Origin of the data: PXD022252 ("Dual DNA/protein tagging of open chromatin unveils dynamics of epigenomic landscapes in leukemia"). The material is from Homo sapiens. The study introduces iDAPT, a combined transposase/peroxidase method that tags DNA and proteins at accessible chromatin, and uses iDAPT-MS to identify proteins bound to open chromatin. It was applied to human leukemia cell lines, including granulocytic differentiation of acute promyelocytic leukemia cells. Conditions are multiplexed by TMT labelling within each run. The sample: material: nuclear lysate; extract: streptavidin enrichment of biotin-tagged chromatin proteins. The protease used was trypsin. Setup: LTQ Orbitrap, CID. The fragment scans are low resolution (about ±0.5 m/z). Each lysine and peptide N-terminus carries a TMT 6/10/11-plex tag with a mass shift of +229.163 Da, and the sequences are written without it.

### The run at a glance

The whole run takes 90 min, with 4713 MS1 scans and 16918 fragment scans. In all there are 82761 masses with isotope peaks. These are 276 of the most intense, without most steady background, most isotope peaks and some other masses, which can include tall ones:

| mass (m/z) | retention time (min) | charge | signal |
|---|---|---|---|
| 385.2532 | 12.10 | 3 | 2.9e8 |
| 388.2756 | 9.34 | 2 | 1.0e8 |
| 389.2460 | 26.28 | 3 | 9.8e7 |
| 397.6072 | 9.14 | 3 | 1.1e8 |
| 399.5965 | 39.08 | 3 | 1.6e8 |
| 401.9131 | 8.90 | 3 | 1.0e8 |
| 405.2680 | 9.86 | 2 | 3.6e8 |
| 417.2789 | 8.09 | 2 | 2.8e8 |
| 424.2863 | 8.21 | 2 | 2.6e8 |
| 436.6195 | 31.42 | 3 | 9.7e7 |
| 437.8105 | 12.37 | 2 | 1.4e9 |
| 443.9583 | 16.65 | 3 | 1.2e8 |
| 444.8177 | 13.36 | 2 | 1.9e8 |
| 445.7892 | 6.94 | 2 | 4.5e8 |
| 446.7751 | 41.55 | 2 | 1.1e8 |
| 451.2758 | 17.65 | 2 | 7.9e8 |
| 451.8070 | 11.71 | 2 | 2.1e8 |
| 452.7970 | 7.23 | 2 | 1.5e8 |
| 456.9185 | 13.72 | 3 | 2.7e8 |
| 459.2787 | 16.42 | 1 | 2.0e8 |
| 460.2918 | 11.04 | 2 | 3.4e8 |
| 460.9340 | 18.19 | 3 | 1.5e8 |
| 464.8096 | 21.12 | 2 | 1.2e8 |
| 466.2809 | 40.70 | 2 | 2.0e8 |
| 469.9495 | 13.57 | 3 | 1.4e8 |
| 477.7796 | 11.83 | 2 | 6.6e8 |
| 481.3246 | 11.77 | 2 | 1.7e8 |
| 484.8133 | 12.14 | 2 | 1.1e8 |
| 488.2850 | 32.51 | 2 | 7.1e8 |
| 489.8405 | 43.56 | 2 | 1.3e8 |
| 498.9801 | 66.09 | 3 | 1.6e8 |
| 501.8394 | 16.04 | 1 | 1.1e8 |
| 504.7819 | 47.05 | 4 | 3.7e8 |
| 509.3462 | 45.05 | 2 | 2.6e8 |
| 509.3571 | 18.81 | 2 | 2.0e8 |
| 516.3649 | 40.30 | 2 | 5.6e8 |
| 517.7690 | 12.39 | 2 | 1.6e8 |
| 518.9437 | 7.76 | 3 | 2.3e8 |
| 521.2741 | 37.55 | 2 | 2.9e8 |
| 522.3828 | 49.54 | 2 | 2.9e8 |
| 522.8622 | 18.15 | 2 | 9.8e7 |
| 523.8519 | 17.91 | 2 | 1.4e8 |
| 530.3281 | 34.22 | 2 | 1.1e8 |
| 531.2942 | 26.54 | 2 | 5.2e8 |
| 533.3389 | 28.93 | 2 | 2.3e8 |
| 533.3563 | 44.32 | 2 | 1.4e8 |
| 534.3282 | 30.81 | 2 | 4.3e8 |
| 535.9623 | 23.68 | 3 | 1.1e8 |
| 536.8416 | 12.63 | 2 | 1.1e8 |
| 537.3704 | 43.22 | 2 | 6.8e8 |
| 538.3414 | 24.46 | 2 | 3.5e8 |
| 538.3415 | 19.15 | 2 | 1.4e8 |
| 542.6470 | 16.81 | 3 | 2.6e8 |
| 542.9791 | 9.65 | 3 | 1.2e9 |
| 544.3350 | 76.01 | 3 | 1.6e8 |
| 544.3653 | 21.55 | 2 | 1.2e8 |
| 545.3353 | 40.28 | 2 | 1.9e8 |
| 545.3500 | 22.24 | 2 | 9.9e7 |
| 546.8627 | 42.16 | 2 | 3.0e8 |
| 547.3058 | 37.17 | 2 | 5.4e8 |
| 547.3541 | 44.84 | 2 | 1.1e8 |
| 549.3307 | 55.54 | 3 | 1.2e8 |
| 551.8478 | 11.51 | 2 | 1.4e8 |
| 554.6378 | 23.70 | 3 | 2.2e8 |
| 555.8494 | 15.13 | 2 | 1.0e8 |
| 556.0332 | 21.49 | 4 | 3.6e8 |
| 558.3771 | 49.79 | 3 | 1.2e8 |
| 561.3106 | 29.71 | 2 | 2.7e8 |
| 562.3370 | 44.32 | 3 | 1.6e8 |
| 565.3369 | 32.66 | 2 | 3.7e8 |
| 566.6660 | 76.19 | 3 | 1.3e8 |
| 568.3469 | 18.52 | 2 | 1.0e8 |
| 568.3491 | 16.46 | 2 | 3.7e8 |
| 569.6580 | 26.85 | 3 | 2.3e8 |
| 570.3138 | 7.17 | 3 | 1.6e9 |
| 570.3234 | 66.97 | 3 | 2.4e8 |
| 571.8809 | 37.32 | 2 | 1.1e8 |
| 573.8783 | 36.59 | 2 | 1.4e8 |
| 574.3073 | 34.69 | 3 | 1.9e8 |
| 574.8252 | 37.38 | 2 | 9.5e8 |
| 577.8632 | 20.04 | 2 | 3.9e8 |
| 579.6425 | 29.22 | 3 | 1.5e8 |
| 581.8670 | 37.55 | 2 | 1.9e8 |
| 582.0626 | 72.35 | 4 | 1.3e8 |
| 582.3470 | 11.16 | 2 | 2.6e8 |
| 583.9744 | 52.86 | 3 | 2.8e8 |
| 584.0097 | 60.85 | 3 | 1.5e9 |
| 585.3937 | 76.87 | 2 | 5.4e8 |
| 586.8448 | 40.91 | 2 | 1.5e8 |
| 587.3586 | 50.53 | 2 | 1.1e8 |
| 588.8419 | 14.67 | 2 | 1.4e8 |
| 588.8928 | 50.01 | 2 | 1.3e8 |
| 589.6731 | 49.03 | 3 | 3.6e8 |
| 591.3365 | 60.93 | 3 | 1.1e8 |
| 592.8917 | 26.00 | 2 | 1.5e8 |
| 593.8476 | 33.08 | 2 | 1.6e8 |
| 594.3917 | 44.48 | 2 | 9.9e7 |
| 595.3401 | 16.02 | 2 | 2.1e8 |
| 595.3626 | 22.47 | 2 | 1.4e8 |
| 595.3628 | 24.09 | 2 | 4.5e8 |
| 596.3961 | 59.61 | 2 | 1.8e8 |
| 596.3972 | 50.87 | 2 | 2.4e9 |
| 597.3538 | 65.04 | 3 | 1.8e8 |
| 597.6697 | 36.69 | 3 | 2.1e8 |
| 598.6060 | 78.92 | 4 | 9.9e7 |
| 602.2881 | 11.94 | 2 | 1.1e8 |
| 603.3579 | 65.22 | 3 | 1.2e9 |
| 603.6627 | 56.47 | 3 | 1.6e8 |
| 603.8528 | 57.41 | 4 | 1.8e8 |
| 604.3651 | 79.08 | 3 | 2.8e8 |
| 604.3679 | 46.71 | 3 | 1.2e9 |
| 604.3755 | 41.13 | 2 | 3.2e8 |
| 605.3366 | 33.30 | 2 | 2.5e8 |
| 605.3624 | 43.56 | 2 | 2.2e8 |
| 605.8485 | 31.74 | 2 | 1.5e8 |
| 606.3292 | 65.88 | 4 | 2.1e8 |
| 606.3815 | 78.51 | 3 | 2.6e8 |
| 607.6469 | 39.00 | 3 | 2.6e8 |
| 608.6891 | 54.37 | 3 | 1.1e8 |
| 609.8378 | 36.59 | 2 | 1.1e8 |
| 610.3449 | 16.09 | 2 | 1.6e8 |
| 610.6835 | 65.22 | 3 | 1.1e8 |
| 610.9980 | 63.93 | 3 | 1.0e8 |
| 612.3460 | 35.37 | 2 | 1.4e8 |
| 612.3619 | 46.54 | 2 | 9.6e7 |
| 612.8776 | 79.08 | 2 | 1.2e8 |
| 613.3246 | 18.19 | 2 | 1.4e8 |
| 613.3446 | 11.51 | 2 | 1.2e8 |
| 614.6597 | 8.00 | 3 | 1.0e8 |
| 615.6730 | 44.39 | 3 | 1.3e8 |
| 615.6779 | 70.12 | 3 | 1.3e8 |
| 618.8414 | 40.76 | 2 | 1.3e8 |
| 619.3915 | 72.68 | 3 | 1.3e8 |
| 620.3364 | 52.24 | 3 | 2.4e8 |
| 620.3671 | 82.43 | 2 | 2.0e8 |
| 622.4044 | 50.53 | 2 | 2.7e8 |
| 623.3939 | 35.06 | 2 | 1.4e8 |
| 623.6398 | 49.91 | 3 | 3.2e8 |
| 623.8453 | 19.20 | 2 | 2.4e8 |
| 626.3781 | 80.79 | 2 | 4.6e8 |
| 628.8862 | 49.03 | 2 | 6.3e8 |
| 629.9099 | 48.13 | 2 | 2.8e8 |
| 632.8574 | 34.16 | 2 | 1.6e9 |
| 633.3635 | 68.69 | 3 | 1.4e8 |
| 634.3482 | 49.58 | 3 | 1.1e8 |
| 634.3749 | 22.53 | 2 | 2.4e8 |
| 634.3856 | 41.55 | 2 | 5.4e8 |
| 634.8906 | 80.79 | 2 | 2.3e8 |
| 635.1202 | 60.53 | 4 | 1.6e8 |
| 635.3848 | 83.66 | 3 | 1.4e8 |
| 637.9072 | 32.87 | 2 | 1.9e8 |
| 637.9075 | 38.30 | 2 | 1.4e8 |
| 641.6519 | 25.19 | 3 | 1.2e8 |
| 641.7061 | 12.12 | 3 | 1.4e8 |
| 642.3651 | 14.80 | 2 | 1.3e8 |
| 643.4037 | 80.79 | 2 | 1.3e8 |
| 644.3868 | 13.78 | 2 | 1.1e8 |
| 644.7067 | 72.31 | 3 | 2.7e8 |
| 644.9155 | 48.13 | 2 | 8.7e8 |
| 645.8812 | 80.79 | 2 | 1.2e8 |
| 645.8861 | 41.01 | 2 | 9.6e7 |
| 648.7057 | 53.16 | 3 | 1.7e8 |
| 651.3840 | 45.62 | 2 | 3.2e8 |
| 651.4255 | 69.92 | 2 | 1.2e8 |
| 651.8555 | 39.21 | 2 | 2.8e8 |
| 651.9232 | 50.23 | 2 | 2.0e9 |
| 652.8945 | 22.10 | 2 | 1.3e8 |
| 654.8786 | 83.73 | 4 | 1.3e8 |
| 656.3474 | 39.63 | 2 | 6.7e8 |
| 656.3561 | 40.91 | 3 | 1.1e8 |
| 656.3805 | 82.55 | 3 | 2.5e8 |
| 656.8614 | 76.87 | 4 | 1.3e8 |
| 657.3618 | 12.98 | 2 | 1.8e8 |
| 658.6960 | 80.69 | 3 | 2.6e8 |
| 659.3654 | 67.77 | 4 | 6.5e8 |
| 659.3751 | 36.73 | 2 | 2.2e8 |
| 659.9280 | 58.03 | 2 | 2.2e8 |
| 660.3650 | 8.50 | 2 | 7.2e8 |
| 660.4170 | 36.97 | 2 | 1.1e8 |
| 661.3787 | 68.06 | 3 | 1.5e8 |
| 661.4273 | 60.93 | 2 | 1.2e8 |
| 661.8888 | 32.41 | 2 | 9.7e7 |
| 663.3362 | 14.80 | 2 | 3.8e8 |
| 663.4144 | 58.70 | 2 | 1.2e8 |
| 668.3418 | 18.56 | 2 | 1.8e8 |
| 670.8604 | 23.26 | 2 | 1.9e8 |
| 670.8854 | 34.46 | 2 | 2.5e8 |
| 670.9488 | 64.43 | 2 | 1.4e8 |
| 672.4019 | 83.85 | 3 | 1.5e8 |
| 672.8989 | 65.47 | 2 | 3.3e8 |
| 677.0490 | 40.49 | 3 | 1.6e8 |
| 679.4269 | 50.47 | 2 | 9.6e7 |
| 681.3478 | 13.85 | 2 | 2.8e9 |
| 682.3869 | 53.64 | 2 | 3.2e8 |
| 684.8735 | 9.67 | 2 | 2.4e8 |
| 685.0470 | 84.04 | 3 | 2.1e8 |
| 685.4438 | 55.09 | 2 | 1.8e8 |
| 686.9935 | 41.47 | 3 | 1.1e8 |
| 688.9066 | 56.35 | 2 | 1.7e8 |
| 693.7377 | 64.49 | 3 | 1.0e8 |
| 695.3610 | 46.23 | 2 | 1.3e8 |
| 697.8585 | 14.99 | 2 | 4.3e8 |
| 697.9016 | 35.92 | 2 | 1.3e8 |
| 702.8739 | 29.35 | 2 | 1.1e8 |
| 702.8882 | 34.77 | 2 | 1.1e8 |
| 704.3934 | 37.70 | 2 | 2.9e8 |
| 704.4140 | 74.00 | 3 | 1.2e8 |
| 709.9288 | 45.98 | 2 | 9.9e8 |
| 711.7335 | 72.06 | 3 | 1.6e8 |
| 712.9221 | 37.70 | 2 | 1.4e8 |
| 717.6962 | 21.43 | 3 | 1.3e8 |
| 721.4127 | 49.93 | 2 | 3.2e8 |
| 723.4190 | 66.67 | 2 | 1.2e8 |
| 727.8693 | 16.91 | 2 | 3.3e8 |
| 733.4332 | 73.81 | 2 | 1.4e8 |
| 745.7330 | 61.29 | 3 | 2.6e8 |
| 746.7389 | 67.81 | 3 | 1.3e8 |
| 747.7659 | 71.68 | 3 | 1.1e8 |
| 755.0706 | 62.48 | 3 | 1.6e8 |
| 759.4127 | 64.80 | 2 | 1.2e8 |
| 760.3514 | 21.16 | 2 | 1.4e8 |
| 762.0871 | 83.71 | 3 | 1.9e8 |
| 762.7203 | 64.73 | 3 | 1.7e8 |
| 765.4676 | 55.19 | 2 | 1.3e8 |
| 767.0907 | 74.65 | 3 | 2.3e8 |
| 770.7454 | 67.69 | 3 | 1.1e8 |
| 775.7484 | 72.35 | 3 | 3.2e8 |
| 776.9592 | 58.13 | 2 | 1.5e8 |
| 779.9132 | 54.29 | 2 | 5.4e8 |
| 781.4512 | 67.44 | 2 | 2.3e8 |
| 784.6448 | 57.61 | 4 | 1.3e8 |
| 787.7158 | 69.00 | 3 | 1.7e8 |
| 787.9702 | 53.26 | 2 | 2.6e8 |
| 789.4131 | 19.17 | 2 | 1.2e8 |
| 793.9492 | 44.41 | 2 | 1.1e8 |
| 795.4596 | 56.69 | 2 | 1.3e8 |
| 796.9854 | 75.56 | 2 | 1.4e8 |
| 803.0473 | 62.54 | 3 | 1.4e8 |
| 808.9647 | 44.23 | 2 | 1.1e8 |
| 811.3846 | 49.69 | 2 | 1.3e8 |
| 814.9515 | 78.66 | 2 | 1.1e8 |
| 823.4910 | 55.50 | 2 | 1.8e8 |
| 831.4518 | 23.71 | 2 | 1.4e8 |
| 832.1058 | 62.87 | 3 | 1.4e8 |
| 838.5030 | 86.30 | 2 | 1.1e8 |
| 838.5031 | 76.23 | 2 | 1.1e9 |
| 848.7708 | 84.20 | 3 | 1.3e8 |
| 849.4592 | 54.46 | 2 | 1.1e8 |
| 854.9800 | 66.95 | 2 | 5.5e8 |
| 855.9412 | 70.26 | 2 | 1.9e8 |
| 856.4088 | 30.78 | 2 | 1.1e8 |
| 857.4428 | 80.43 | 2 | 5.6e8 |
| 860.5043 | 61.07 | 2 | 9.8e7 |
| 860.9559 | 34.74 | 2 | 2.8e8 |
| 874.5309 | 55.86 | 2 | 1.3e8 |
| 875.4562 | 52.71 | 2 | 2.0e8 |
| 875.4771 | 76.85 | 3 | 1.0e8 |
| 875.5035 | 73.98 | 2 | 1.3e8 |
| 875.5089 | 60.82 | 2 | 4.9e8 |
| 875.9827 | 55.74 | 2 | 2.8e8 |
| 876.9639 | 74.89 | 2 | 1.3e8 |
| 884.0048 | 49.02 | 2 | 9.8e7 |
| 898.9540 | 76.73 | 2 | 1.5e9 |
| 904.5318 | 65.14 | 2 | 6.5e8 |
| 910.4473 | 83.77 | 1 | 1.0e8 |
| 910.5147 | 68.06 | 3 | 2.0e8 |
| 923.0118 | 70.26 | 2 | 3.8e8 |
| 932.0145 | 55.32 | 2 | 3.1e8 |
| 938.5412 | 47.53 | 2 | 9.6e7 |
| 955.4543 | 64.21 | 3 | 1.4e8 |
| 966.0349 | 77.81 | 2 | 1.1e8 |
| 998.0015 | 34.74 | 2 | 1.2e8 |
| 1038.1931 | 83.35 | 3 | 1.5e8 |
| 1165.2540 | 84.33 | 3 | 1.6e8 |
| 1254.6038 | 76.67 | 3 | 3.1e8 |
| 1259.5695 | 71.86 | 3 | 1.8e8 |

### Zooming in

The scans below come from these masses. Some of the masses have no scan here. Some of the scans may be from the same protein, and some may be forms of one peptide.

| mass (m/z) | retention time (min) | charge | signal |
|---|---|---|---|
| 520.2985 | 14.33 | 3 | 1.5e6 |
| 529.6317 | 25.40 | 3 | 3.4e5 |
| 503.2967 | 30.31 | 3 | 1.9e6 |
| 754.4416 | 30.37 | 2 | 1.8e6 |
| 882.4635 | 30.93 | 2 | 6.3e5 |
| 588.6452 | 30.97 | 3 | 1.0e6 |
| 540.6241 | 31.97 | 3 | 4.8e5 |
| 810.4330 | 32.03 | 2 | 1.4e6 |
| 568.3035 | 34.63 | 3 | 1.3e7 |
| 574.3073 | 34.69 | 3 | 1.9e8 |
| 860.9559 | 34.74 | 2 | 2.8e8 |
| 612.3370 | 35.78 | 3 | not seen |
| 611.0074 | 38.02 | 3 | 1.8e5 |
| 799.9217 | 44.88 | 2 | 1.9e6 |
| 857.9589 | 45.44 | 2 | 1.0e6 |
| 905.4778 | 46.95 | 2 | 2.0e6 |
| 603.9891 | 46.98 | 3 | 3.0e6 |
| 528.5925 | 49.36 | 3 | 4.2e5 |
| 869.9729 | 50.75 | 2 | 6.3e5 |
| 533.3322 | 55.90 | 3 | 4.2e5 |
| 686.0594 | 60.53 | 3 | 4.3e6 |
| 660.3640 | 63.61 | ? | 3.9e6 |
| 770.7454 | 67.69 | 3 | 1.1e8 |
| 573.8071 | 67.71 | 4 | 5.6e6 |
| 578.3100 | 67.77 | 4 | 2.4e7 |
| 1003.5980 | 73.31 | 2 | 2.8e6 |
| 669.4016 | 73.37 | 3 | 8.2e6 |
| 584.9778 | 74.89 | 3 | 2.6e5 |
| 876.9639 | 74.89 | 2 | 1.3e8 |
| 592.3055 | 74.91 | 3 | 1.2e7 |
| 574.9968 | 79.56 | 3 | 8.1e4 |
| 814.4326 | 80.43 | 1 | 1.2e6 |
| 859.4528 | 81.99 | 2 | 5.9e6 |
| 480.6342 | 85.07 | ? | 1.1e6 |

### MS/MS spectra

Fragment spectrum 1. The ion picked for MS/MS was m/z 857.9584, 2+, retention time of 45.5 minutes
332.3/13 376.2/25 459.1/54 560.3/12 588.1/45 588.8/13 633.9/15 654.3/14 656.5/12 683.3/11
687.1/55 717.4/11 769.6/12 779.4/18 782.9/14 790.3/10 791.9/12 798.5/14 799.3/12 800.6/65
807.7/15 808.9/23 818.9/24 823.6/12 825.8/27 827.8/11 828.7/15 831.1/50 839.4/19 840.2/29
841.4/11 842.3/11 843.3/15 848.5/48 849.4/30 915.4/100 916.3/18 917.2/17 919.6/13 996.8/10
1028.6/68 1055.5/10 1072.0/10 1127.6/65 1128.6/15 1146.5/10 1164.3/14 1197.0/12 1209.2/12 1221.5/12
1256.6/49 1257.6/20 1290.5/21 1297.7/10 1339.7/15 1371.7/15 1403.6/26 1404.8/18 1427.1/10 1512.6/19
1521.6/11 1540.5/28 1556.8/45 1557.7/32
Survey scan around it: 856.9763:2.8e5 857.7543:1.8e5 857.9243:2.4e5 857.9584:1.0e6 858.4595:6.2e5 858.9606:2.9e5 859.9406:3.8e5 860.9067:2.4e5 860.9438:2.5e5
Peptide: NDEVLPVMYIHR
Confidence: 99%
Competing matches: nothing close
Peaks accounted for: 459.1 b2, 560.3 a3, 588.1 b3 or y4, 687.1 b4, 800.6 b5, 848.5 p-H2O++, 915.4 y7, 916.3 y7 isotope, 1028.6 y8, 1127.6 y9, 1128.6 y9 isotope, 1256.6 y10, 1257.6 y10 isotope, 1290.5 b9, 1371.7 y11, 1403.6 b10, 1404.8 b10 isotope

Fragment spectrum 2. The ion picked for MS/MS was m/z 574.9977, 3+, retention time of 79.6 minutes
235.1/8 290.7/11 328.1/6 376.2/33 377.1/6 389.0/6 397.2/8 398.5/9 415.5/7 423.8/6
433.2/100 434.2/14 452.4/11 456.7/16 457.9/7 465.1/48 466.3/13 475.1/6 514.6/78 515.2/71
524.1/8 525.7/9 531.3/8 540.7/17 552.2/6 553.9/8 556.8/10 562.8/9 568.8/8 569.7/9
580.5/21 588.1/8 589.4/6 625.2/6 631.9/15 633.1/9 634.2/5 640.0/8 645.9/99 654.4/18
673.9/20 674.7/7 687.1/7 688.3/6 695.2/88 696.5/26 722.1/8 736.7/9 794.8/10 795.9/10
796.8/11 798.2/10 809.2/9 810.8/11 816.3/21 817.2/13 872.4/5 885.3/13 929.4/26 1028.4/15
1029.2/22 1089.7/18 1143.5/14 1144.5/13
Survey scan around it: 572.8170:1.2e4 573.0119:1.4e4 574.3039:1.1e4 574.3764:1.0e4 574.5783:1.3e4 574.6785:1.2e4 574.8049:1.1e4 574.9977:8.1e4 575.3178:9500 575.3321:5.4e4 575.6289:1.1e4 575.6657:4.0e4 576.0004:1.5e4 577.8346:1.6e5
Peptide: LN(deam)PNFLVDFGK
Confidence: 70%
Competing matches: LNPN(deam)FLVDFGK, 25%
Positional isomers that this scan does not fully resolve.
Peaks accounted for (best match): 290.7 y3++, 376.2 y1, 377.1 y1 isotope, 433.2 y2, 434.2 y2 isotope, 465.1 b6++, 514.6 b7++, 645.9 b9++, 695.2 y4, 816.3 b5, 817.2 b5 isotope, 929.4 b6, 1028.4 b7, 1143.5 b8, 1144.5 b8 isotope

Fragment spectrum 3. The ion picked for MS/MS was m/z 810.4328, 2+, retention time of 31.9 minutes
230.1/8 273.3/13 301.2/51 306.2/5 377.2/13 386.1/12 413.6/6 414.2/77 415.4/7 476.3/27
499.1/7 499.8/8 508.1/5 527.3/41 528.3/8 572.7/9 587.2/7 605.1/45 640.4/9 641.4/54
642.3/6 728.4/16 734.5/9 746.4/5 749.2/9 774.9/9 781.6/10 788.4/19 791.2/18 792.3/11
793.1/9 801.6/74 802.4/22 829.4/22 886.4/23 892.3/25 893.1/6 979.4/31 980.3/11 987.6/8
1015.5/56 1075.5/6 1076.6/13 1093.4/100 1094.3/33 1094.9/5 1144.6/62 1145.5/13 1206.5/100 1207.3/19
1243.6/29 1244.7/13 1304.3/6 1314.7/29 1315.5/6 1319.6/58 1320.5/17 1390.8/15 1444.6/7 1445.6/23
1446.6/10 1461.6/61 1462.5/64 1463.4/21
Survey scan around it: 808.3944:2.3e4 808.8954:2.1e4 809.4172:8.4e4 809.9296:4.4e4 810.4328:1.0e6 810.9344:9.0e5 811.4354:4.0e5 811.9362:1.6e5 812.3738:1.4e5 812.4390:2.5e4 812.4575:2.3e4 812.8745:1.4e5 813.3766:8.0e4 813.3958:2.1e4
Peptide: ALINSTGEEVAMR
Confidence: 99%
Competing matches: nothing close
Peaks accounted for: 301.2 b1, 306.2 y2, 377.2 y3, 386.1 a2, 414.2 b2, 415.4 b2 isotope, 476.3 y4, 527.3 b3, 528.3 b3 isotope, 587.2 y5-H2O, 605.1 y5, 641.4 b4, 642.3 b4 isotope, 728.4 b5, 734.5 y6, 791.2 y7, 792.3 y7 isotope, 801.6 p-H2O++, 829.4 b6, 886.4 b7, 892.3 y8, 979.4 y9, 980.3 y9 isotope, 987.6 a8, 1015.5 b8, 1075.5 y10-H2O, 1093.4 y10, 1094.3 y10 isotope, 1144.6 b9, 1145.5 b9 isotope, 1206.5 y11, 1207.3 y11 isotope, 1243.6 b10, 1244.7 b10 isotope, 1314.7 b11, 1315.5 b11 isotope, 1319.6 y12, 1320.5 y12 isotope, 1445.6 b12, 1446.6 b12 isotope

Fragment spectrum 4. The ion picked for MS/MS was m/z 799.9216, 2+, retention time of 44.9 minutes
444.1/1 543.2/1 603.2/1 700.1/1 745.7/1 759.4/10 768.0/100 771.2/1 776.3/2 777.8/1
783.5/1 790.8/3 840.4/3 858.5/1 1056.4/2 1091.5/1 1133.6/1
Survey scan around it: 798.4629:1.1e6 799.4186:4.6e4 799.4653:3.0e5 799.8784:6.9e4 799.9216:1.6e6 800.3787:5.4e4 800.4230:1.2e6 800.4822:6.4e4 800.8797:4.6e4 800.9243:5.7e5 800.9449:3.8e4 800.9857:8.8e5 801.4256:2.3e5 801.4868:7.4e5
Peptide: TIVTDVFQGSM(ox)R
Confidence: 90%
Competing matches: nothing close
Peaks accounted for: 759.4 b5, 790.8 p-H2O++, 858.5 b6, 1133.6 b8

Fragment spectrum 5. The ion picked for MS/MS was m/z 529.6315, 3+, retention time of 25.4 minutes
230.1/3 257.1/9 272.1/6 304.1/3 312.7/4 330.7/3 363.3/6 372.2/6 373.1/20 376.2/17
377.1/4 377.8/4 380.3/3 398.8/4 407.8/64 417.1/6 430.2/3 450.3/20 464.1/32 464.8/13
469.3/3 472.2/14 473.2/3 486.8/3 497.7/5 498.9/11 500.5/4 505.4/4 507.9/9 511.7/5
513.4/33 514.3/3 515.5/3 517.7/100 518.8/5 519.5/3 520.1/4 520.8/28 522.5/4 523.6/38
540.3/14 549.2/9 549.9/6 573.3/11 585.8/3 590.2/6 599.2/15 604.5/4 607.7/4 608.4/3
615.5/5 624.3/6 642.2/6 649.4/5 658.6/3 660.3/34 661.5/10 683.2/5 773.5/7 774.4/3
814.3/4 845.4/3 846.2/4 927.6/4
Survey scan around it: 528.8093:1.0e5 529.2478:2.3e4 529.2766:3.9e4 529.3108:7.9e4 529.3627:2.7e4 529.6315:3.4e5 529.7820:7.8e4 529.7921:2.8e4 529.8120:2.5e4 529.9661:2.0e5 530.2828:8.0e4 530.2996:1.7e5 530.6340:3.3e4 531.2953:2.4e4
Peptide: HFTQALSTVTPR
Confidence: 99%
Competing matches: nothing close
Peaks accounted for: 272.1 y2, 330.7 y6++, 373.1 y3, 407.8 b5++, 464.1 b6++, 472.2 y4, 473.2 y4 isotope, 486.8 y9++, 498.9 b7-H2O++, 507.9 b7++, 523.6 p-H2O+++, 549.2 b8-H2O++, 573.3 y5, 599.2 b9-H2O++ or b9-NH3++, 660.3 y6, 661.5 y6 isotope, 773.5 y7, 774.4 y7 isotope, 927.6 b6

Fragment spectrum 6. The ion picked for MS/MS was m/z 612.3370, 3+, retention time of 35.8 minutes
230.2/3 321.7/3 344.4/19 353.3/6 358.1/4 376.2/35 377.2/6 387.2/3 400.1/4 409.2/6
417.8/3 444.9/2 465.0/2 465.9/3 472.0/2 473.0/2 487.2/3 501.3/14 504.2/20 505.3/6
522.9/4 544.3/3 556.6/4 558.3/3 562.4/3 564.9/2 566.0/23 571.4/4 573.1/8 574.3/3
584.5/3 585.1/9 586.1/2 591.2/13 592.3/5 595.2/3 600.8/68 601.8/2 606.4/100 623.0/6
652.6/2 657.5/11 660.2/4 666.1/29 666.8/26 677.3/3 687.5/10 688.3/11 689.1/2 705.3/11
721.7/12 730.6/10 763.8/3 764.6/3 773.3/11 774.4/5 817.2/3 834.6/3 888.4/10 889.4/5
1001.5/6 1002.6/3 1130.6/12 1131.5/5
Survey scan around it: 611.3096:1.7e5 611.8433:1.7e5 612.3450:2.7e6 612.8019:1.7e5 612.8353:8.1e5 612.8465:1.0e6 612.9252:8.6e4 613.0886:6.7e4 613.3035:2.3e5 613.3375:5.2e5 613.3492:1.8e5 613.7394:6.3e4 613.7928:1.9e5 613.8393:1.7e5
Peptide: M(ox)PVSIDLENSQK
Confidence: 99%
Competing matches: nothing close
Peaks accounted for: 358.1 y1-H2O, 376.2 y1, 487.2 y2-NH3, 501.3 b7++, 504.2 y2, 505.3 y2 isotope, 566.0 b8++, 573.1 b3, 591.2 y3, 592.3 y3 isotope, 606.4 p-H2O+++, 657.5 b10-H2O++, 666.1 b10++, 688.3 y4-NH3, 689.1 y4-NH3 isotope, 705.3 y4, 730.6 b11++, 773.3 b5, 774.4 b5 isotope, 888.4 b6, 889.4 b6 isotope, 1001.5 b7, 1002.6 b7 isotope, 1130.6 b8, 1131.5 b8 isotope

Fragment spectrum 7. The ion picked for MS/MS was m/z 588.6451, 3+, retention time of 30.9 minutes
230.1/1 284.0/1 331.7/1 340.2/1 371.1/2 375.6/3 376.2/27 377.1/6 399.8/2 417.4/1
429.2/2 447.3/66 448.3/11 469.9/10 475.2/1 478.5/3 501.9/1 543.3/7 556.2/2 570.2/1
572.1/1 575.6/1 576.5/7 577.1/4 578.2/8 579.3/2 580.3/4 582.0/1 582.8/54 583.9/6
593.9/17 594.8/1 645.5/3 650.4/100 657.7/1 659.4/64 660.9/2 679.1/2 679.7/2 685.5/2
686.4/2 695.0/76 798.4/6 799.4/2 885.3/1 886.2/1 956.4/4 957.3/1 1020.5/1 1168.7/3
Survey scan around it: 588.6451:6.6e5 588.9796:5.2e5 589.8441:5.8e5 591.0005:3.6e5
Peptide: NPEDLSAETMAK
Confidence: 99%
Competing matches: nothing close
Peaks accounted for: 376.2 y1, 377.1 y1 isotope, 429.2 y2-H2O, 447.3 y2, 448.3 y2 isotope, 469.9 b7-H2O++, 543.3 b8++, 578.2 y3, 579.3 y3 isotope, 582.8 p-H2O+++, 593.9 b9++, 650.4 b10-H2O++, 659.4 b10++, 695.0 b11++, 798.4 b5, 799.4 b5 isotope, 956.4 b7, 957.3 b7 isotope

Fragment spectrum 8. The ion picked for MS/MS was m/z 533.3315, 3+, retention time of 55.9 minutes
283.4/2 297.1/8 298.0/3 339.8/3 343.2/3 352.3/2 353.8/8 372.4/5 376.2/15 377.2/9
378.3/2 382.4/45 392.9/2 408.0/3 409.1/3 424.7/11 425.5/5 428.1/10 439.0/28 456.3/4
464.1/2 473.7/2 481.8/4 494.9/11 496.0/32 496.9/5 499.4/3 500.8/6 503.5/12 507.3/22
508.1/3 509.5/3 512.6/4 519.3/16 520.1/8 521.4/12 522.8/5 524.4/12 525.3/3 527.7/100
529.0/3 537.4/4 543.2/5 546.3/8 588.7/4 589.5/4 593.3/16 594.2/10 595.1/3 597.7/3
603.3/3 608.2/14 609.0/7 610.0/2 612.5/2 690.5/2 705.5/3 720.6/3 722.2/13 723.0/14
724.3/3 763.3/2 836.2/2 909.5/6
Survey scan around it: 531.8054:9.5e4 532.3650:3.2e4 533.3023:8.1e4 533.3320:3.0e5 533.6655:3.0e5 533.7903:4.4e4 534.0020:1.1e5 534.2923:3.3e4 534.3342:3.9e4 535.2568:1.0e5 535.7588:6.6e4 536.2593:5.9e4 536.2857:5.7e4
Peptide: LIHLGLNTMK
Confidence: 99%
Competing matches: nothing close
Peaks accounted for: 343.2 b1, 353.8 b4++, 376.2 y1, 382.4 b5++, 439.0 b6++, 456.3 b2, 496.0 b7++, 503.5 y7++, 507.3 y2, 508.1 y2 isotope, 546.3 b8++, 593.3 b3, 608.2 y3, 609.0 y3 isotope, 722.2 y4

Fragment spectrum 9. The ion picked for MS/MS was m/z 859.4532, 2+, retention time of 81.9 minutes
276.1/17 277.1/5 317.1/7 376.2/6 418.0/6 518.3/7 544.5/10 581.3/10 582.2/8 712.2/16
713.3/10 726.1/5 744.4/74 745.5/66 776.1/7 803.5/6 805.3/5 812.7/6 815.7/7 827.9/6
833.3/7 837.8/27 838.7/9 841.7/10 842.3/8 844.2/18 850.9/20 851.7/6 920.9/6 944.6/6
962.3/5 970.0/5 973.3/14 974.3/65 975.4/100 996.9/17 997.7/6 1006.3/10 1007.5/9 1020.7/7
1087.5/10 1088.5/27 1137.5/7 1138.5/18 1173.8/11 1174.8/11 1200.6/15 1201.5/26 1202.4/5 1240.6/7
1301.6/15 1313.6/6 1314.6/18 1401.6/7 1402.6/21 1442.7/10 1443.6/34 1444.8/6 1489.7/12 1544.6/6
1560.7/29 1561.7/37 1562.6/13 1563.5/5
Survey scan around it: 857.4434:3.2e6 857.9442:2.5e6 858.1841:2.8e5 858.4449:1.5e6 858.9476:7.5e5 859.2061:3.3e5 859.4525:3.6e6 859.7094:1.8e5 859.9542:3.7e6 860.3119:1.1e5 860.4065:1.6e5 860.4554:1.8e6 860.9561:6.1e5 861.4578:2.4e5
Peptide: STYMFDLLLETR
Confidence: 99%
Competing matches: nothing close
Peaks accounted for: 276.1 y2, 317.1 b1, 518.3 y4, 581.3 b3, 712.2 b4, 744.4 y6, 974.3 b6, 1087.5 b7, 1137.5 y9, 1200.6 b8, 1313.6 b9, 1401.6 y11, 1442.7 b10

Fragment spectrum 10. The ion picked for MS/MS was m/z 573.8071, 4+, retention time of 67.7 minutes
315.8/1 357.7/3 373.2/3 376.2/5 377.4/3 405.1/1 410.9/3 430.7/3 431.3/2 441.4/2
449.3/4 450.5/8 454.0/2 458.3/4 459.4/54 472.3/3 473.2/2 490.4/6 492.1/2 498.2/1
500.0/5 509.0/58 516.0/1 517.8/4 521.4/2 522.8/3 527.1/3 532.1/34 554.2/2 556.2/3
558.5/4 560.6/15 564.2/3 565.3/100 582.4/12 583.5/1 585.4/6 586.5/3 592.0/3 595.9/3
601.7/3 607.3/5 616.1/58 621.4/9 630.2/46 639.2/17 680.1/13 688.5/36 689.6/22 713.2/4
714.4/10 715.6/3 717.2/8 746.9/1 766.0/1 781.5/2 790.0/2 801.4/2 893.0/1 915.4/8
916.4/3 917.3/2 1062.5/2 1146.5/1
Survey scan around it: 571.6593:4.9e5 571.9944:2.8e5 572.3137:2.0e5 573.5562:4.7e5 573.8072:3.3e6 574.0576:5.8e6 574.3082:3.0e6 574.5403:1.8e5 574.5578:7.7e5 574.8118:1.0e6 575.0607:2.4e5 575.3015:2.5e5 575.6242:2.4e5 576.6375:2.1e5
Peptide: ELLESNFTLVGDDGT(-h2o)NK
Confidence: 85%
Competing matches: nothing close
Peaks accounted for: 373.2 y5++, 376.2 y1, 430.7 y6++, 459.4 y7++, 490.4 y2, 509.0 y8++, 532.1 b7++, 565.3 y9++, 582.4 b8++, 585.4 b3, 616.1 y10++, 630.2 b9-H2O++ or y4, 639.2 b9++, 688.5 b10++, 714.4 b4, 715.6 b4 isotope, 801.4 b5, 915.4 b6, 916.4 b6 isotope, 1062.5 b7

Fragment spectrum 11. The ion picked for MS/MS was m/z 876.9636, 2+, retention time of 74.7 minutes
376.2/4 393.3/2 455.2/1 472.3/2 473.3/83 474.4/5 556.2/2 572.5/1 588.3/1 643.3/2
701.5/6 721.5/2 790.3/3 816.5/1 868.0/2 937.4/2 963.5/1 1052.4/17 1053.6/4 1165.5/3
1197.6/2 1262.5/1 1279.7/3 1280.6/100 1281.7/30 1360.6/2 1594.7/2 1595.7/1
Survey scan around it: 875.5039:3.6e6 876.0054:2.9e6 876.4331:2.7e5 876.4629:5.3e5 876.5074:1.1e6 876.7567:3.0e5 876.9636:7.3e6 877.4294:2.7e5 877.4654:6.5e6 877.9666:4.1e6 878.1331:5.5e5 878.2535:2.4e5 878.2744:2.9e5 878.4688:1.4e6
Peptide: YYSFFDLDPK
Confidence: 99%
Competing matches: nothing close
Peaks accounted for: 376.2 y1, 393.3 b1, 473.3 y2, 474.4 y2 isotope, 556.2 b2, 588.3 y3, 643.3 b3, 701.5 y4, 790.3 b4, 816.5 y5, 868.0 p-H2O++, 937.4 b5, 963.5 y6, 1052.4 b6, 1053.6 b6 isotope, 1165.5 b7, 1197.6 y8, 1262.5 b8-H2O, 1280.6 b8, 1281.7 b8 isotope

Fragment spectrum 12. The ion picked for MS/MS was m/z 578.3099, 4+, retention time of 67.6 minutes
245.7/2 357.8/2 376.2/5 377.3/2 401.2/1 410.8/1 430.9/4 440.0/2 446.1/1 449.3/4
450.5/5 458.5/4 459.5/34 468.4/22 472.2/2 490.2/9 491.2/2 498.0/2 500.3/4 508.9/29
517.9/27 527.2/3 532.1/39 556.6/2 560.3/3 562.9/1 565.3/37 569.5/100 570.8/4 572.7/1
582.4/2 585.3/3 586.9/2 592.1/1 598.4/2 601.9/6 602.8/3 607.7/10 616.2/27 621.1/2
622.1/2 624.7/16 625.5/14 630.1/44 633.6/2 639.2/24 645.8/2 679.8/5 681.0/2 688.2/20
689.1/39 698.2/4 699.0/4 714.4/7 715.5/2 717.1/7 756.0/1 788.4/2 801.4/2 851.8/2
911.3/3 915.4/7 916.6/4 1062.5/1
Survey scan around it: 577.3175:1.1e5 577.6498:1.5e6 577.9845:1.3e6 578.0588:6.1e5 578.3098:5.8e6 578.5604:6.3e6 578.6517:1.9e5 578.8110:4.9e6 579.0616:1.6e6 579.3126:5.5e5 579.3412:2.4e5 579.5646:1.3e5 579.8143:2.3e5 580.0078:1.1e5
Compared with scan 10, the neutral mass is about 18.01 Da heavier. The peaks in common include that scan's b4, b6, b7++, b8++, b9++, b10++, y1 and y2. Shifted by that mass, divided by the ion's charge: scan 10's y7++ to 468.4, y8++ to 517.9, y10++ to 624.7.
Peptide: ELLESNFTLVGDDGTNK
Confidence: 99%
Competing matches: nothing close
Peaks accounted for: 376.2 y1, 468.4 y7++, 490.2 y2, 491.2 y2 isotope, 508.9 y8-H2O++, 517.9 y8++, 532.1 b7++, 565.3 y9-H2O++, 582.4 b8++, 585.3 b3, 616.2 y10-H2O++ or y10-NH3++, 624.7 y10++, 639.2 b9++, 688.2 b10++, 698.2 y11++, 714.4 b4, 715.5 b4 isotope, 717.1 b11++, 915.4 b6

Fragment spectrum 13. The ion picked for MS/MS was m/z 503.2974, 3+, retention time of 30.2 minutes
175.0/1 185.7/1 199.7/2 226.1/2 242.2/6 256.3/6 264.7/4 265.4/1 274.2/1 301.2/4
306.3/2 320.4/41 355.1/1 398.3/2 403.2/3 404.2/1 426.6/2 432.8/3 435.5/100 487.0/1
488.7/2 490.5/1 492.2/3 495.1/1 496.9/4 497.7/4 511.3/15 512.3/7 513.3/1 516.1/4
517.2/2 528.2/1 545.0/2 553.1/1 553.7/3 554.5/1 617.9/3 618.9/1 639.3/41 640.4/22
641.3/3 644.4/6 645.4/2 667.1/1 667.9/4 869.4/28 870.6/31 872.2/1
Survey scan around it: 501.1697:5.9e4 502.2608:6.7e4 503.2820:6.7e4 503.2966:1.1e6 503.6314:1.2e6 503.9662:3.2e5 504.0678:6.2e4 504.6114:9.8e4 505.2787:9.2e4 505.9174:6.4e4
Peptide: APLQPQQIEVR
Confidence: 99%
Competing matches: nothing close
Peaks accounted for: 301.2 b1, 320.4 b4++, 403.2 y3, 432.8 b6++, 435.5 y7++, 496.9 b7++, 511.3 b3, 516.1 y4, 617.9 b9++, 639.3 b4, 640.4 b4 isotope, 644.4 y5, 645.4 y5 isotope, 869.4 y7

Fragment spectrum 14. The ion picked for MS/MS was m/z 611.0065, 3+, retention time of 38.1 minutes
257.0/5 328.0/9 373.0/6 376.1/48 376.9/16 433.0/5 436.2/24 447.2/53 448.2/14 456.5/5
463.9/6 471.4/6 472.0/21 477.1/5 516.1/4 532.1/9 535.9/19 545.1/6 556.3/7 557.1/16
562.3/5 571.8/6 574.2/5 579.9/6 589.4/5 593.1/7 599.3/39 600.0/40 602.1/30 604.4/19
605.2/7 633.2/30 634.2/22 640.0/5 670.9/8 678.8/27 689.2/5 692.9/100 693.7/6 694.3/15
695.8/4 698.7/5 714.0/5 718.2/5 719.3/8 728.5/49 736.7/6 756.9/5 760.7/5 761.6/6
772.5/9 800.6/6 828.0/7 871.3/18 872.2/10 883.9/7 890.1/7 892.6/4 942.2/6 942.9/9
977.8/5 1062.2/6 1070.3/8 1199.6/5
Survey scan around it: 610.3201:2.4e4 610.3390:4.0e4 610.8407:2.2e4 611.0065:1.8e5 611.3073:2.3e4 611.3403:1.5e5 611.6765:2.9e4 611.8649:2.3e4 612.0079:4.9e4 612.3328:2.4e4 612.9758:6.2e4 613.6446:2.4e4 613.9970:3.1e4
Peptide: QVDAEVAQQWAK
Confidence: 99%
Competing matches: nothing close
Peaks accounted for: 376.1 y1, 376.9 y1 isotope, 436.2 b6++, 447.2 y2, 448.2 y2 isotope, 472.0 b7++, 535.9 b8++, 600.0 b9++, 633.2 y3, 678.8 y10-H2O++, 692.9 b10++, 728.5 b11++, 772.5 b5, 871.3 b6, 872.2 b6 isotope, 1070.3 b8

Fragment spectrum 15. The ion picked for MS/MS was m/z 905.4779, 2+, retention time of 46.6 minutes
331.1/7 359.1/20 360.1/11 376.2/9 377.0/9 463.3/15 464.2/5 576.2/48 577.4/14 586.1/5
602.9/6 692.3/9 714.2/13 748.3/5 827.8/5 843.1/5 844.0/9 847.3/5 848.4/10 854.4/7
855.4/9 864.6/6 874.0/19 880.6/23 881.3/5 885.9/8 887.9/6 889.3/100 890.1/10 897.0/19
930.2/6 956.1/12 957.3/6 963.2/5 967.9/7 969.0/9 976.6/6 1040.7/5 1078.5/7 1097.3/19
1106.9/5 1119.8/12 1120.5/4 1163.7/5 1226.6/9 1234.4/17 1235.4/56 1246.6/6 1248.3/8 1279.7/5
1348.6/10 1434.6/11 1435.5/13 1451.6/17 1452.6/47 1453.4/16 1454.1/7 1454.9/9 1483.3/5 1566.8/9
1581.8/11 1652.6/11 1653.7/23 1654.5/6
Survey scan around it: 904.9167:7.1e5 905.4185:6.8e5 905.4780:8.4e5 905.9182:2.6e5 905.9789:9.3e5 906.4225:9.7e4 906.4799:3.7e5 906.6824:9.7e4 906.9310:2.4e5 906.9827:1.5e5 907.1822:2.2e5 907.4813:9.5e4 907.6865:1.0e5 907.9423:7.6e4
Peptide: EPEEELYDLSK
Confidence: 99%
Competing matches: nothing close
Peaks accounted for: 331.1 a1, 359.1 b1, 376.2 y1, 463.3 y2, 464.2 y2 isotope, 576.2 y3, 577.4 y3 isotope, 714.2 b4, 854.4 y5, 1078.5 y7-H2O, 1234.4 b8, 1434.6 b10, 1451.6 y10

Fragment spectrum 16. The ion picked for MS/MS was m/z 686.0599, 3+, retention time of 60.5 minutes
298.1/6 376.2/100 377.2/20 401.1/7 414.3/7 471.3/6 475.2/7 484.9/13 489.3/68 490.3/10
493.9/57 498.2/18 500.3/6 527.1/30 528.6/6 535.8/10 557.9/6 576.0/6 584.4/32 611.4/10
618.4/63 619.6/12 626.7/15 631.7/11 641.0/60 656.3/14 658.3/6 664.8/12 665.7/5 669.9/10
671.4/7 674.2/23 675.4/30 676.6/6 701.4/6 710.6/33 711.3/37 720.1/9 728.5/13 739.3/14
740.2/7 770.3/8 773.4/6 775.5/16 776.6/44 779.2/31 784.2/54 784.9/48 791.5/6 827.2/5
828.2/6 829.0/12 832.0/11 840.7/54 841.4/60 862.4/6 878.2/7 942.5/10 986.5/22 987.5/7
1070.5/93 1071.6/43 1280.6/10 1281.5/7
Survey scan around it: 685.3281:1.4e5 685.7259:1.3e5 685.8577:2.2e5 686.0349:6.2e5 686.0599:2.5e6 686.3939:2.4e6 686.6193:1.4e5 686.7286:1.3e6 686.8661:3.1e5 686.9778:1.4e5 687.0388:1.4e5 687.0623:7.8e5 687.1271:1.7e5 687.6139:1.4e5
Peptide: IAIENGDQPLSAELK
Confidence: 99%
Competing matches: nothing close
Peaks accounted for: 376.2 y1, 377.2 y1 isotope, 414.3 b2, 471.3 y2-H2O, 484.9 y7-H2O++, 489.3 y2, 490.3 y2 isotope, 493.9 y7++, 535.8 b8++, 557.9 y8++, 584.4 b9++, 618.4 y3, 631.7 b10-H2O++, 641.0 b10++, 656.3 b4, 671.4 y4-H2O, 675.4 b11-H2O++, 720.1 b12++, 770.3 b5, 775.5 b13-H2O++, 776.6 y5, 784.2 b13++, 832.0 b14-H2O++, 841.4 b14++, 942.5 b7, 986.5 y7, 987.5 y7 isotope, 1070.5 b8, 1071.6 b8 isotope, 1280.6 b10, 1281.5 b10 isotope

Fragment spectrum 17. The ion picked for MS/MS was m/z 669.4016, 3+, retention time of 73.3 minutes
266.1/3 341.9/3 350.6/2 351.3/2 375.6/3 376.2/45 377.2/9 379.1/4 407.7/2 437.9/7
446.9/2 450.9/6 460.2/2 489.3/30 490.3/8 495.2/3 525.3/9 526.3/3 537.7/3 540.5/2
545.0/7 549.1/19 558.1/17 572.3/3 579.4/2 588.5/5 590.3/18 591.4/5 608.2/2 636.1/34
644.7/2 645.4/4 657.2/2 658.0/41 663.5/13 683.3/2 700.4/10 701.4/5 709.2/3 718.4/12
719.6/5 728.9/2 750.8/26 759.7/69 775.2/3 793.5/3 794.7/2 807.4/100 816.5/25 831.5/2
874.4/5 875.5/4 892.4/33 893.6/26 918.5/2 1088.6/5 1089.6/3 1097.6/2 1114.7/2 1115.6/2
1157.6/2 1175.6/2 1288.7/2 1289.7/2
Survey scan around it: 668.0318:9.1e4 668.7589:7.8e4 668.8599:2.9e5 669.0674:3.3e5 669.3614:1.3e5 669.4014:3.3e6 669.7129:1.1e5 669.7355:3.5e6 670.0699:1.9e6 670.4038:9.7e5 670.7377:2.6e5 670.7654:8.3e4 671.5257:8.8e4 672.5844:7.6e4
Peptide: YEIASVPVSLQTLK
Confidence: 99%
Competing matches: nothing close
Peaks accounted for: 376.2 y1, 377.2 y1 isotope, 489.3 y2, 490.3 y2 isotope, 495.2 b7++, 549.1 y8-H2O++ or y8-NH3++, 558.1 y8++, 572.3 y3-H2O, 579.4 b9-H2O++, 590.3 y3, 591.4 y3 isotope, 636.1 b10-H2O++, 663.5 p-H2O+++, 700.4 y4-H2O, 718.4 y4, 750.8 b12-H2O++ or b12-NH3++, 759.7 b12++, 793.5 b5, 807.4 y13++, 831.5 y5, 874.4 b6-H2O, 875.5 b6-H2O isotope, 892.4 b6, 918.5 y6, 1088.6 b8, 1089.6 b8 isotope, 1114.7 y8, 1175.6 b9, 1288.7 b10

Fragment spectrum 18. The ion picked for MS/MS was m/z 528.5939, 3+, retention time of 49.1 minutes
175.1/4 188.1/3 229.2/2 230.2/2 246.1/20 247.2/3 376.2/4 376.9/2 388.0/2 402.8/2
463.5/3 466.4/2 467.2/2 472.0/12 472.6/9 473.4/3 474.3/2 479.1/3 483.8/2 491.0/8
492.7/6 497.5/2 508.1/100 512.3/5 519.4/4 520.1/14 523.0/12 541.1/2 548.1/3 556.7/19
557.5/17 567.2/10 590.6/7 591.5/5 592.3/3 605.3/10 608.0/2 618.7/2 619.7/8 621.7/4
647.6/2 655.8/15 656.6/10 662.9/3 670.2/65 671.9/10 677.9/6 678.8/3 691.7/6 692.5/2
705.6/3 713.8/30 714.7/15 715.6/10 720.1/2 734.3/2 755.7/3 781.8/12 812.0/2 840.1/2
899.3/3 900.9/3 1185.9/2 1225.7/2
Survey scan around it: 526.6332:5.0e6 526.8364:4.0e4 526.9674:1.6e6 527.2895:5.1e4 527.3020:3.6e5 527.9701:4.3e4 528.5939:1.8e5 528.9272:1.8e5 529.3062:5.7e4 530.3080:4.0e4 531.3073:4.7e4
Peptide: unassigned

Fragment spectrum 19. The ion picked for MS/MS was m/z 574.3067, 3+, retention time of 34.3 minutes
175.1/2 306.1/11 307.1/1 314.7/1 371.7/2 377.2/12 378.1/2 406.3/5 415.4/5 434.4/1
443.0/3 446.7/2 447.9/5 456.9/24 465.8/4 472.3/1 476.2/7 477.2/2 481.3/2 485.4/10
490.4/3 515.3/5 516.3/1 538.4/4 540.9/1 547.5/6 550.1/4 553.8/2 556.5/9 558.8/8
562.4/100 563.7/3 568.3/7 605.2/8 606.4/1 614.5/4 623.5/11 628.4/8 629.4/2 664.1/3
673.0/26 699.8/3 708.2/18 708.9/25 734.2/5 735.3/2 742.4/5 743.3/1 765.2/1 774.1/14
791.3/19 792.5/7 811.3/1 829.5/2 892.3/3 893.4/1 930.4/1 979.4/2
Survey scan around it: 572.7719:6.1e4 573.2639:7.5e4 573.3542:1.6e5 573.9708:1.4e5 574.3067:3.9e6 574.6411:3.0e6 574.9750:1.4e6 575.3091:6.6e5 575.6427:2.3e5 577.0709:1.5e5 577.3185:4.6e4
Compared with scan 3, this peptide measures about 101.05 Da heavier. The peaks in common include scan 3's y2, y3, y4, y5, y6, y7, y8 and y9. Moved by the same mass: that scan's b2 to 515.3 (b3 here), b3 to 628.4 (b4 here), b4 to 742.4 (b5 here).
Peptide: TALINSTGEEVAMR
Confidence: 99%
Competing matches: nothing close
Peaks accounted for: 306.1 y2, 377.2 y3, 378.1 y3 isotope, 446.7 y8++, 456.9 b7-H2O++, 465.8 b7++, 476.2 y4, 477.2 y4 isotope, 485.4 b8-H2O++, 490.4 y9++, 515.3 b3, 516.3 b3 isotope, 547.5 y10++, 558.8 b9++, 605.2 y5, 606.4 y5 isotope, 623.5 b10++, 628.4 b4, 629.4 b4 isotope, 673.0 b11++, 708.9 b12++, 734.2 y6, 735.3 y6 isotope, 742.4 b5, 743.3 b5 isotope, 774.1 b13++, 791.3 y7, 792.5 y7 isotope, 892.3 y8, 893.4 y8 isotope, 979.4 y9

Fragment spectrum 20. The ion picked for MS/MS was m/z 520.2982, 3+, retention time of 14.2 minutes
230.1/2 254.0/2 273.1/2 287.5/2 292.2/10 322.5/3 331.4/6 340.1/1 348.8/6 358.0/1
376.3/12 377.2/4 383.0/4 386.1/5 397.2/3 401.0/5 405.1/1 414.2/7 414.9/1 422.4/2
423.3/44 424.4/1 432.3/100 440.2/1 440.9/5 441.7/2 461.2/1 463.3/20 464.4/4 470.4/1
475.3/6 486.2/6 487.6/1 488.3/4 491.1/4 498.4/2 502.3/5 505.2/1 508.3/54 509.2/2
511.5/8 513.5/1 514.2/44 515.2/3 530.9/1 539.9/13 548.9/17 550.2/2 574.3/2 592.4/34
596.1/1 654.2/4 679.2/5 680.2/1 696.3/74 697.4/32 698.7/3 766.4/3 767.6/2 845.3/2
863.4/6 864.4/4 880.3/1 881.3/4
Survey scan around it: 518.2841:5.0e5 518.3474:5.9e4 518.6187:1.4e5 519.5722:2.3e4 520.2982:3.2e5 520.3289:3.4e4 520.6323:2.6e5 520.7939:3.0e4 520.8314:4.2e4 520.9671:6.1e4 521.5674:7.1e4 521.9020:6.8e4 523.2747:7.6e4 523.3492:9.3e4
Peptide: AGAGPLPSSESK
Confidence: 99%
Competing matches: nothing close
Peaks accounted for: 273.1 a1, 292.2 b5++, 348.8 b6++, 376.3 y1, 377.2 y1 isotope, 397.2 b7++, 423.3 y6-H2O++, 432.3 y6++, 440.9 b8++, 463.3 y2, 464.4 y2 isotope, 486.2 b4, 514.2 p-H2O+++, 539.9 b10-H2O++, 548.9 b10++, 574.3 y3-H2O, 592.4 y3 or b11++, 696.3 b6, 697.4 b6 isotope, 766.4 y5, 863.4 y6, 864.4 y6 isotope

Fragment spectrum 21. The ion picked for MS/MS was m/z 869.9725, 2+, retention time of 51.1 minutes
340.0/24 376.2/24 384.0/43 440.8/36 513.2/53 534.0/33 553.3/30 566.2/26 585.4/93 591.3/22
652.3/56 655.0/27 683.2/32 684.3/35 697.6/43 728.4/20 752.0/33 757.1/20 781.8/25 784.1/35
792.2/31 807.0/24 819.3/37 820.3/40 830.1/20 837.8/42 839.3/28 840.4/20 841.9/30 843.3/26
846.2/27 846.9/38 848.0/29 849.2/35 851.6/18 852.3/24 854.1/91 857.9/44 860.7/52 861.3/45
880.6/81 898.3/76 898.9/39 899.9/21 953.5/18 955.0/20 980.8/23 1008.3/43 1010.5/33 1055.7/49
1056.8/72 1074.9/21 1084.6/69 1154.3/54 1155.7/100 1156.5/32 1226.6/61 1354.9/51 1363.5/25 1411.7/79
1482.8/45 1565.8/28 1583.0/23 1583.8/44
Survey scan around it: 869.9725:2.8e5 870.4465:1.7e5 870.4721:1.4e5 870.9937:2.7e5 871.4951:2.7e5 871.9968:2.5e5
Peptide: AGQVVTIWAAGAGATH
Confidence: 99%
Competing matches: nothing close
Peaks accounted for: 340.0 b2-H2O, 513.2 y6, 566.2 y7-H2O, 585.4 b4, 655.0 y8, 684.3 b5, 860.7 p-H2O++, 880.6 b7-H2O, 1055.7 y11, 1084.6 b8, 1154.3 y12, 1155.7 b9, 1156.5 b9 isotope, 1226.6 b10, 1354.9 b12, 1411.7 b13, 1482.8 b14, 1565.8 b15-H2O, 1583.8 b15

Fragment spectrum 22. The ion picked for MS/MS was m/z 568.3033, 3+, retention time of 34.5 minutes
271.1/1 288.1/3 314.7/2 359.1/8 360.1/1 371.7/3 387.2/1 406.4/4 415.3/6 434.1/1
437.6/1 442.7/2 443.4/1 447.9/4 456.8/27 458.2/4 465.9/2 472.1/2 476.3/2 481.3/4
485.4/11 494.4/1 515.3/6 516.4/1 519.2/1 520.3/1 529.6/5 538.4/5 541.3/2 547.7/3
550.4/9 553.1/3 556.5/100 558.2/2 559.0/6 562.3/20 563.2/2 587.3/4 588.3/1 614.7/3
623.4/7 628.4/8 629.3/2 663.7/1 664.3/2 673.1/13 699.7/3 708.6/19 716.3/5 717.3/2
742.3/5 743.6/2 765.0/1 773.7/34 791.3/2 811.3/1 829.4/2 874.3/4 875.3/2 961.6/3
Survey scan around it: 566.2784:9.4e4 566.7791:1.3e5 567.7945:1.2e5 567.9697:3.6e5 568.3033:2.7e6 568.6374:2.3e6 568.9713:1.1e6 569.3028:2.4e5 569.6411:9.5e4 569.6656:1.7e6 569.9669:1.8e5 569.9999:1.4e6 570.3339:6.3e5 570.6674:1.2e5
Peptide: TALINSTGEE(-h2o)VAMR
Confidence: 20%
Competing matches: TALINST(-h2o)GEEVAMR, 10%
Positional isomers that this scan does not fully resolve.
Peaks accounted for (best match): 288.1 y2-H2O, 359.1 y3-H2O or y6++, 456.8 b7-H2O++, 458.2 y4-H2O, 465.9 b7++, 481.3 y9++, 485.4 b8-H2O++, 515.3 b3, 516.4 b3 isotope, 538.4 y10++, 559.0 b9++, 562.3 p-H2O+++, 587.3 y5, 588.3 y5 isotope, 628.4 b4, 629.3 b4 isotope, 716.3 y6, 717.3 y6 isotope, 742.3 b5, 874.3 y8, 875.3 y8 isotope

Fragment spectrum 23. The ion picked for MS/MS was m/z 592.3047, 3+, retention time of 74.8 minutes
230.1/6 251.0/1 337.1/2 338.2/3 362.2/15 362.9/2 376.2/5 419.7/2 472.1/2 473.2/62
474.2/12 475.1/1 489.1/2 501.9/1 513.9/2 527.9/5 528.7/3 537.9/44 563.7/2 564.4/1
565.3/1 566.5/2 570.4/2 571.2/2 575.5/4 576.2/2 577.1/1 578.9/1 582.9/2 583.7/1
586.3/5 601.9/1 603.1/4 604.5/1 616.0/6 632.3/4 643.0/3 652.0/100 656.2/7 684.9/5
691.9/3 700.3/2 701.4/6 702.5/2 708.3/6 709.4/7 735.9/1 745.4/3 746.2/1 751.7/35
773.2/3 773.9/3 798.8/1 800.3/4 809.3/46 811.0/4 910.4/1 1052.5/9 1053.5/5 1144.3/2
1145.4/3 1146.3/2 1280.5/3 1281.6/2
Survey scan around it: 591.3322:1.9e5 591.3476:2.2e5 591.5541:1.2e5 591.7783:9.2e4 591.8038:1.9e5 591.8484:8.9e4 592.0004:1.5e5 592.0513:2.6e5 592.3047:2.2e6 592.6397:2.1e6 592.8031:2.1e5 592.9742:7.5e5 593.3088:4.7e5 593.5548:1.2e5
Relative to scan 11, this peptide measures about 21.98 Da heavier. The peaks in common include scan 11's y1, y2 and y4.
Peptide: YYSFFDLDPK and a sodium ion in place of a proton (+21.982 Da), position not fixed by the fragments
Confidence: 90%
Competing matches: nothing close
Peaks accounted for: 376.2 y1, 473.2 y2, 474.2 y2 isotope, 537.9 b6++, 571.2 y3-NH3, 652.0 b8++, 700.3 b9++, 701.4 y4, 702.5 y4 isotope

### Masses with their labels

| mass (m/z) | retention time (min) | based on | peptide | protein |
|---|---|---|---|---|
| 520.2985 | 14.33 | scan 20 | AGAGPLPSSESK | WRAP73 |
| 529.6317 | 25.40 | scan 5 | HFTQALSTVTPR | AFG2A |
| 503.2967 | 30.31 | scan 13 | APLQPQQIEVR | SPEN |
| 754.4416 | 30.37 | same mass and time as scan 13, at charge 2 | APLQPQQIEVR | SPEN |
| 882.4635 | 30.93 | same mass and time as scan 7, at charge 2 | NPEDLSAETMAK | PPME1 |
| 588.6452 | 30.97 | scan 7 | NPEDLSAETMAK | PPME1 |
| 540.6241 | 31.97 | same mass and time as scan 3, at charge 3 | ALINSTGEEVAMR | LMNA |
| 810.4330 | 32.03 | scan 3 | ALINSTGEEVAMR | LMNA |
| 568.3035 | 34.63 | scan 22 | TALINSTGEE(-h2o)VAMR (only a guess) | LMNA, if the peptide is right |
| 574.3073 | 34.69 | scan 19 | TALINSTGEEVAMR | LMNA |
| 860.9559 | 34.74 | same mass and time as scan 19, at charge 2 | TALINSTGEEVAMR | LMNA |
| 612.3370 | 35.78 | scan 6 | M(ox)PVSIDLENSQK | SPEN |
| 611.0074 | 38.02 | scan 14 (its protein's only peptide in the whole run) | QVDAEVAQQWAK | NKIRAS1 (rests on one peptide) |
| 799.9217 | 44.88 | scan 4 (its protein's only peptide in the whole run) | TIVTDVFQGSM(ox)R | USP39 (rests on one peptide) |
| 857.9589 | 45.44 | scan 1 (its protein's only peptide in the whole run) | NDEVLPVMYIHR | SNIP1 (rests on one peptide) |
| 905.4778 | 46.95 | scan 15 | EPEEELYDLSK | FERMT3 |
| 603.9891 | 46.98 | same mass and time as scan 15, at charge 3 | EPEEELYDLSK | FERMT3 |
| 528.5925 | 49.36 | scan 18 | unlabelled | - |
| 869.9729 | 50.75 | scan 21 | AGQVVTIWAAGAGATH | LMNA |
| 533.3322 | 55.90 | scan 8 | LIHLGLNTMK | AFG2A |
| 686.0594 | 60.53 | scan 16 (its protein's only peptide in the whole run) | IAIENGDQPLSAELK | SOS1 (rests on one peptide) |
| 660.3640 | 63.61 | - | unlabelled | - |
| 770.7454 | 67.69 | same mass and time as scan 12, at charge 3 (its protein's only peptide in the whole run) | ELLESNFTLVGDDGTNK | CCDC47 (rests on one peptide) |
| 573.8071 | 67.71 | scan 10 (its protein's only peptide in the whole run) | ELLESNFTLVGDDGT(-h2o)NK | CCDC47 (rests on one peptide) |
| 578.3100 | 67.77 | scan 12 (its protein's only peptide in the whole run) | ELLESNFTLVGDDGTNK | CCDC47 (rests on one peptide) |
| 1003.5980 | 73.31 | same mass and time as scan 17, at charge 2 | YEIASVPVSLQTLK | WRAP73 |
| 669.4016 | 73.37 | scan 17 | YEIASVPVSLQTLK | WRAP73 |
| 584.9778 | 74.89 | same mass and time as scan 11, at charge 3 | YYSFFDLDPK | FERMT3 |
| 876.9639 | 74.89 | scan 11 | YYSFFDLDPK | FERMT3 |
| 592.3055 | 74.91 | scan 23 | YYSFFDLDPK + a sodium ion in place of a proton (+21.982 Da) (site open) | FERMT3 |
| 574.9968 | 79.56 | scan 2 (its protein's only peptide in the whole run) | LN(deam)PNFLVDFGK (site uncertain) | SELENBP1 (rests on one peptide) |
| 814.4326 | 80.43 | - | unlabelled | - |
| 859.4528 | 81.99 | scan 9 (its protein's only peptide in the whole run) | STYMFDLLLETR | USP47 (rests on one peptide) |
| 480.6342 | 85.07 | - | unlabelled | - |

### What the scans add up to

- Scans 3, 19 and 21: 3 peptides of Prelamin-A/C (LMNA, P02545). These scans cover residues 491-506 and 528-541 of its 664 residues. Scan 22 may belong here too.
- Scans 5 and 8: 2 peptides of ATPase family gene 2 protein homolog A (AFG2A, Q8NB90). These scans cover residues 67-76 and 861-872 of its 893 residues.
- Scans 6 and 13: 2 peptides of Msx2-interacting protein (SPEN, Q96T58). These scans cover residues 2625-2636 and 3122-3132 of its 3664 residues.
- Scans 11, 15 and 23: 2 peptides of Fermitin family homolog 3 (FERMT3, Q86UX7). These scans cover residues 156-166 and 253-262 of its 667 residues.
- Scans 17 and 20: 2 peptides of WD repeat-containing protein WRAP73 (WRAP73, Q9P2S5). These scans cover residues 296-321 of its 460 residues.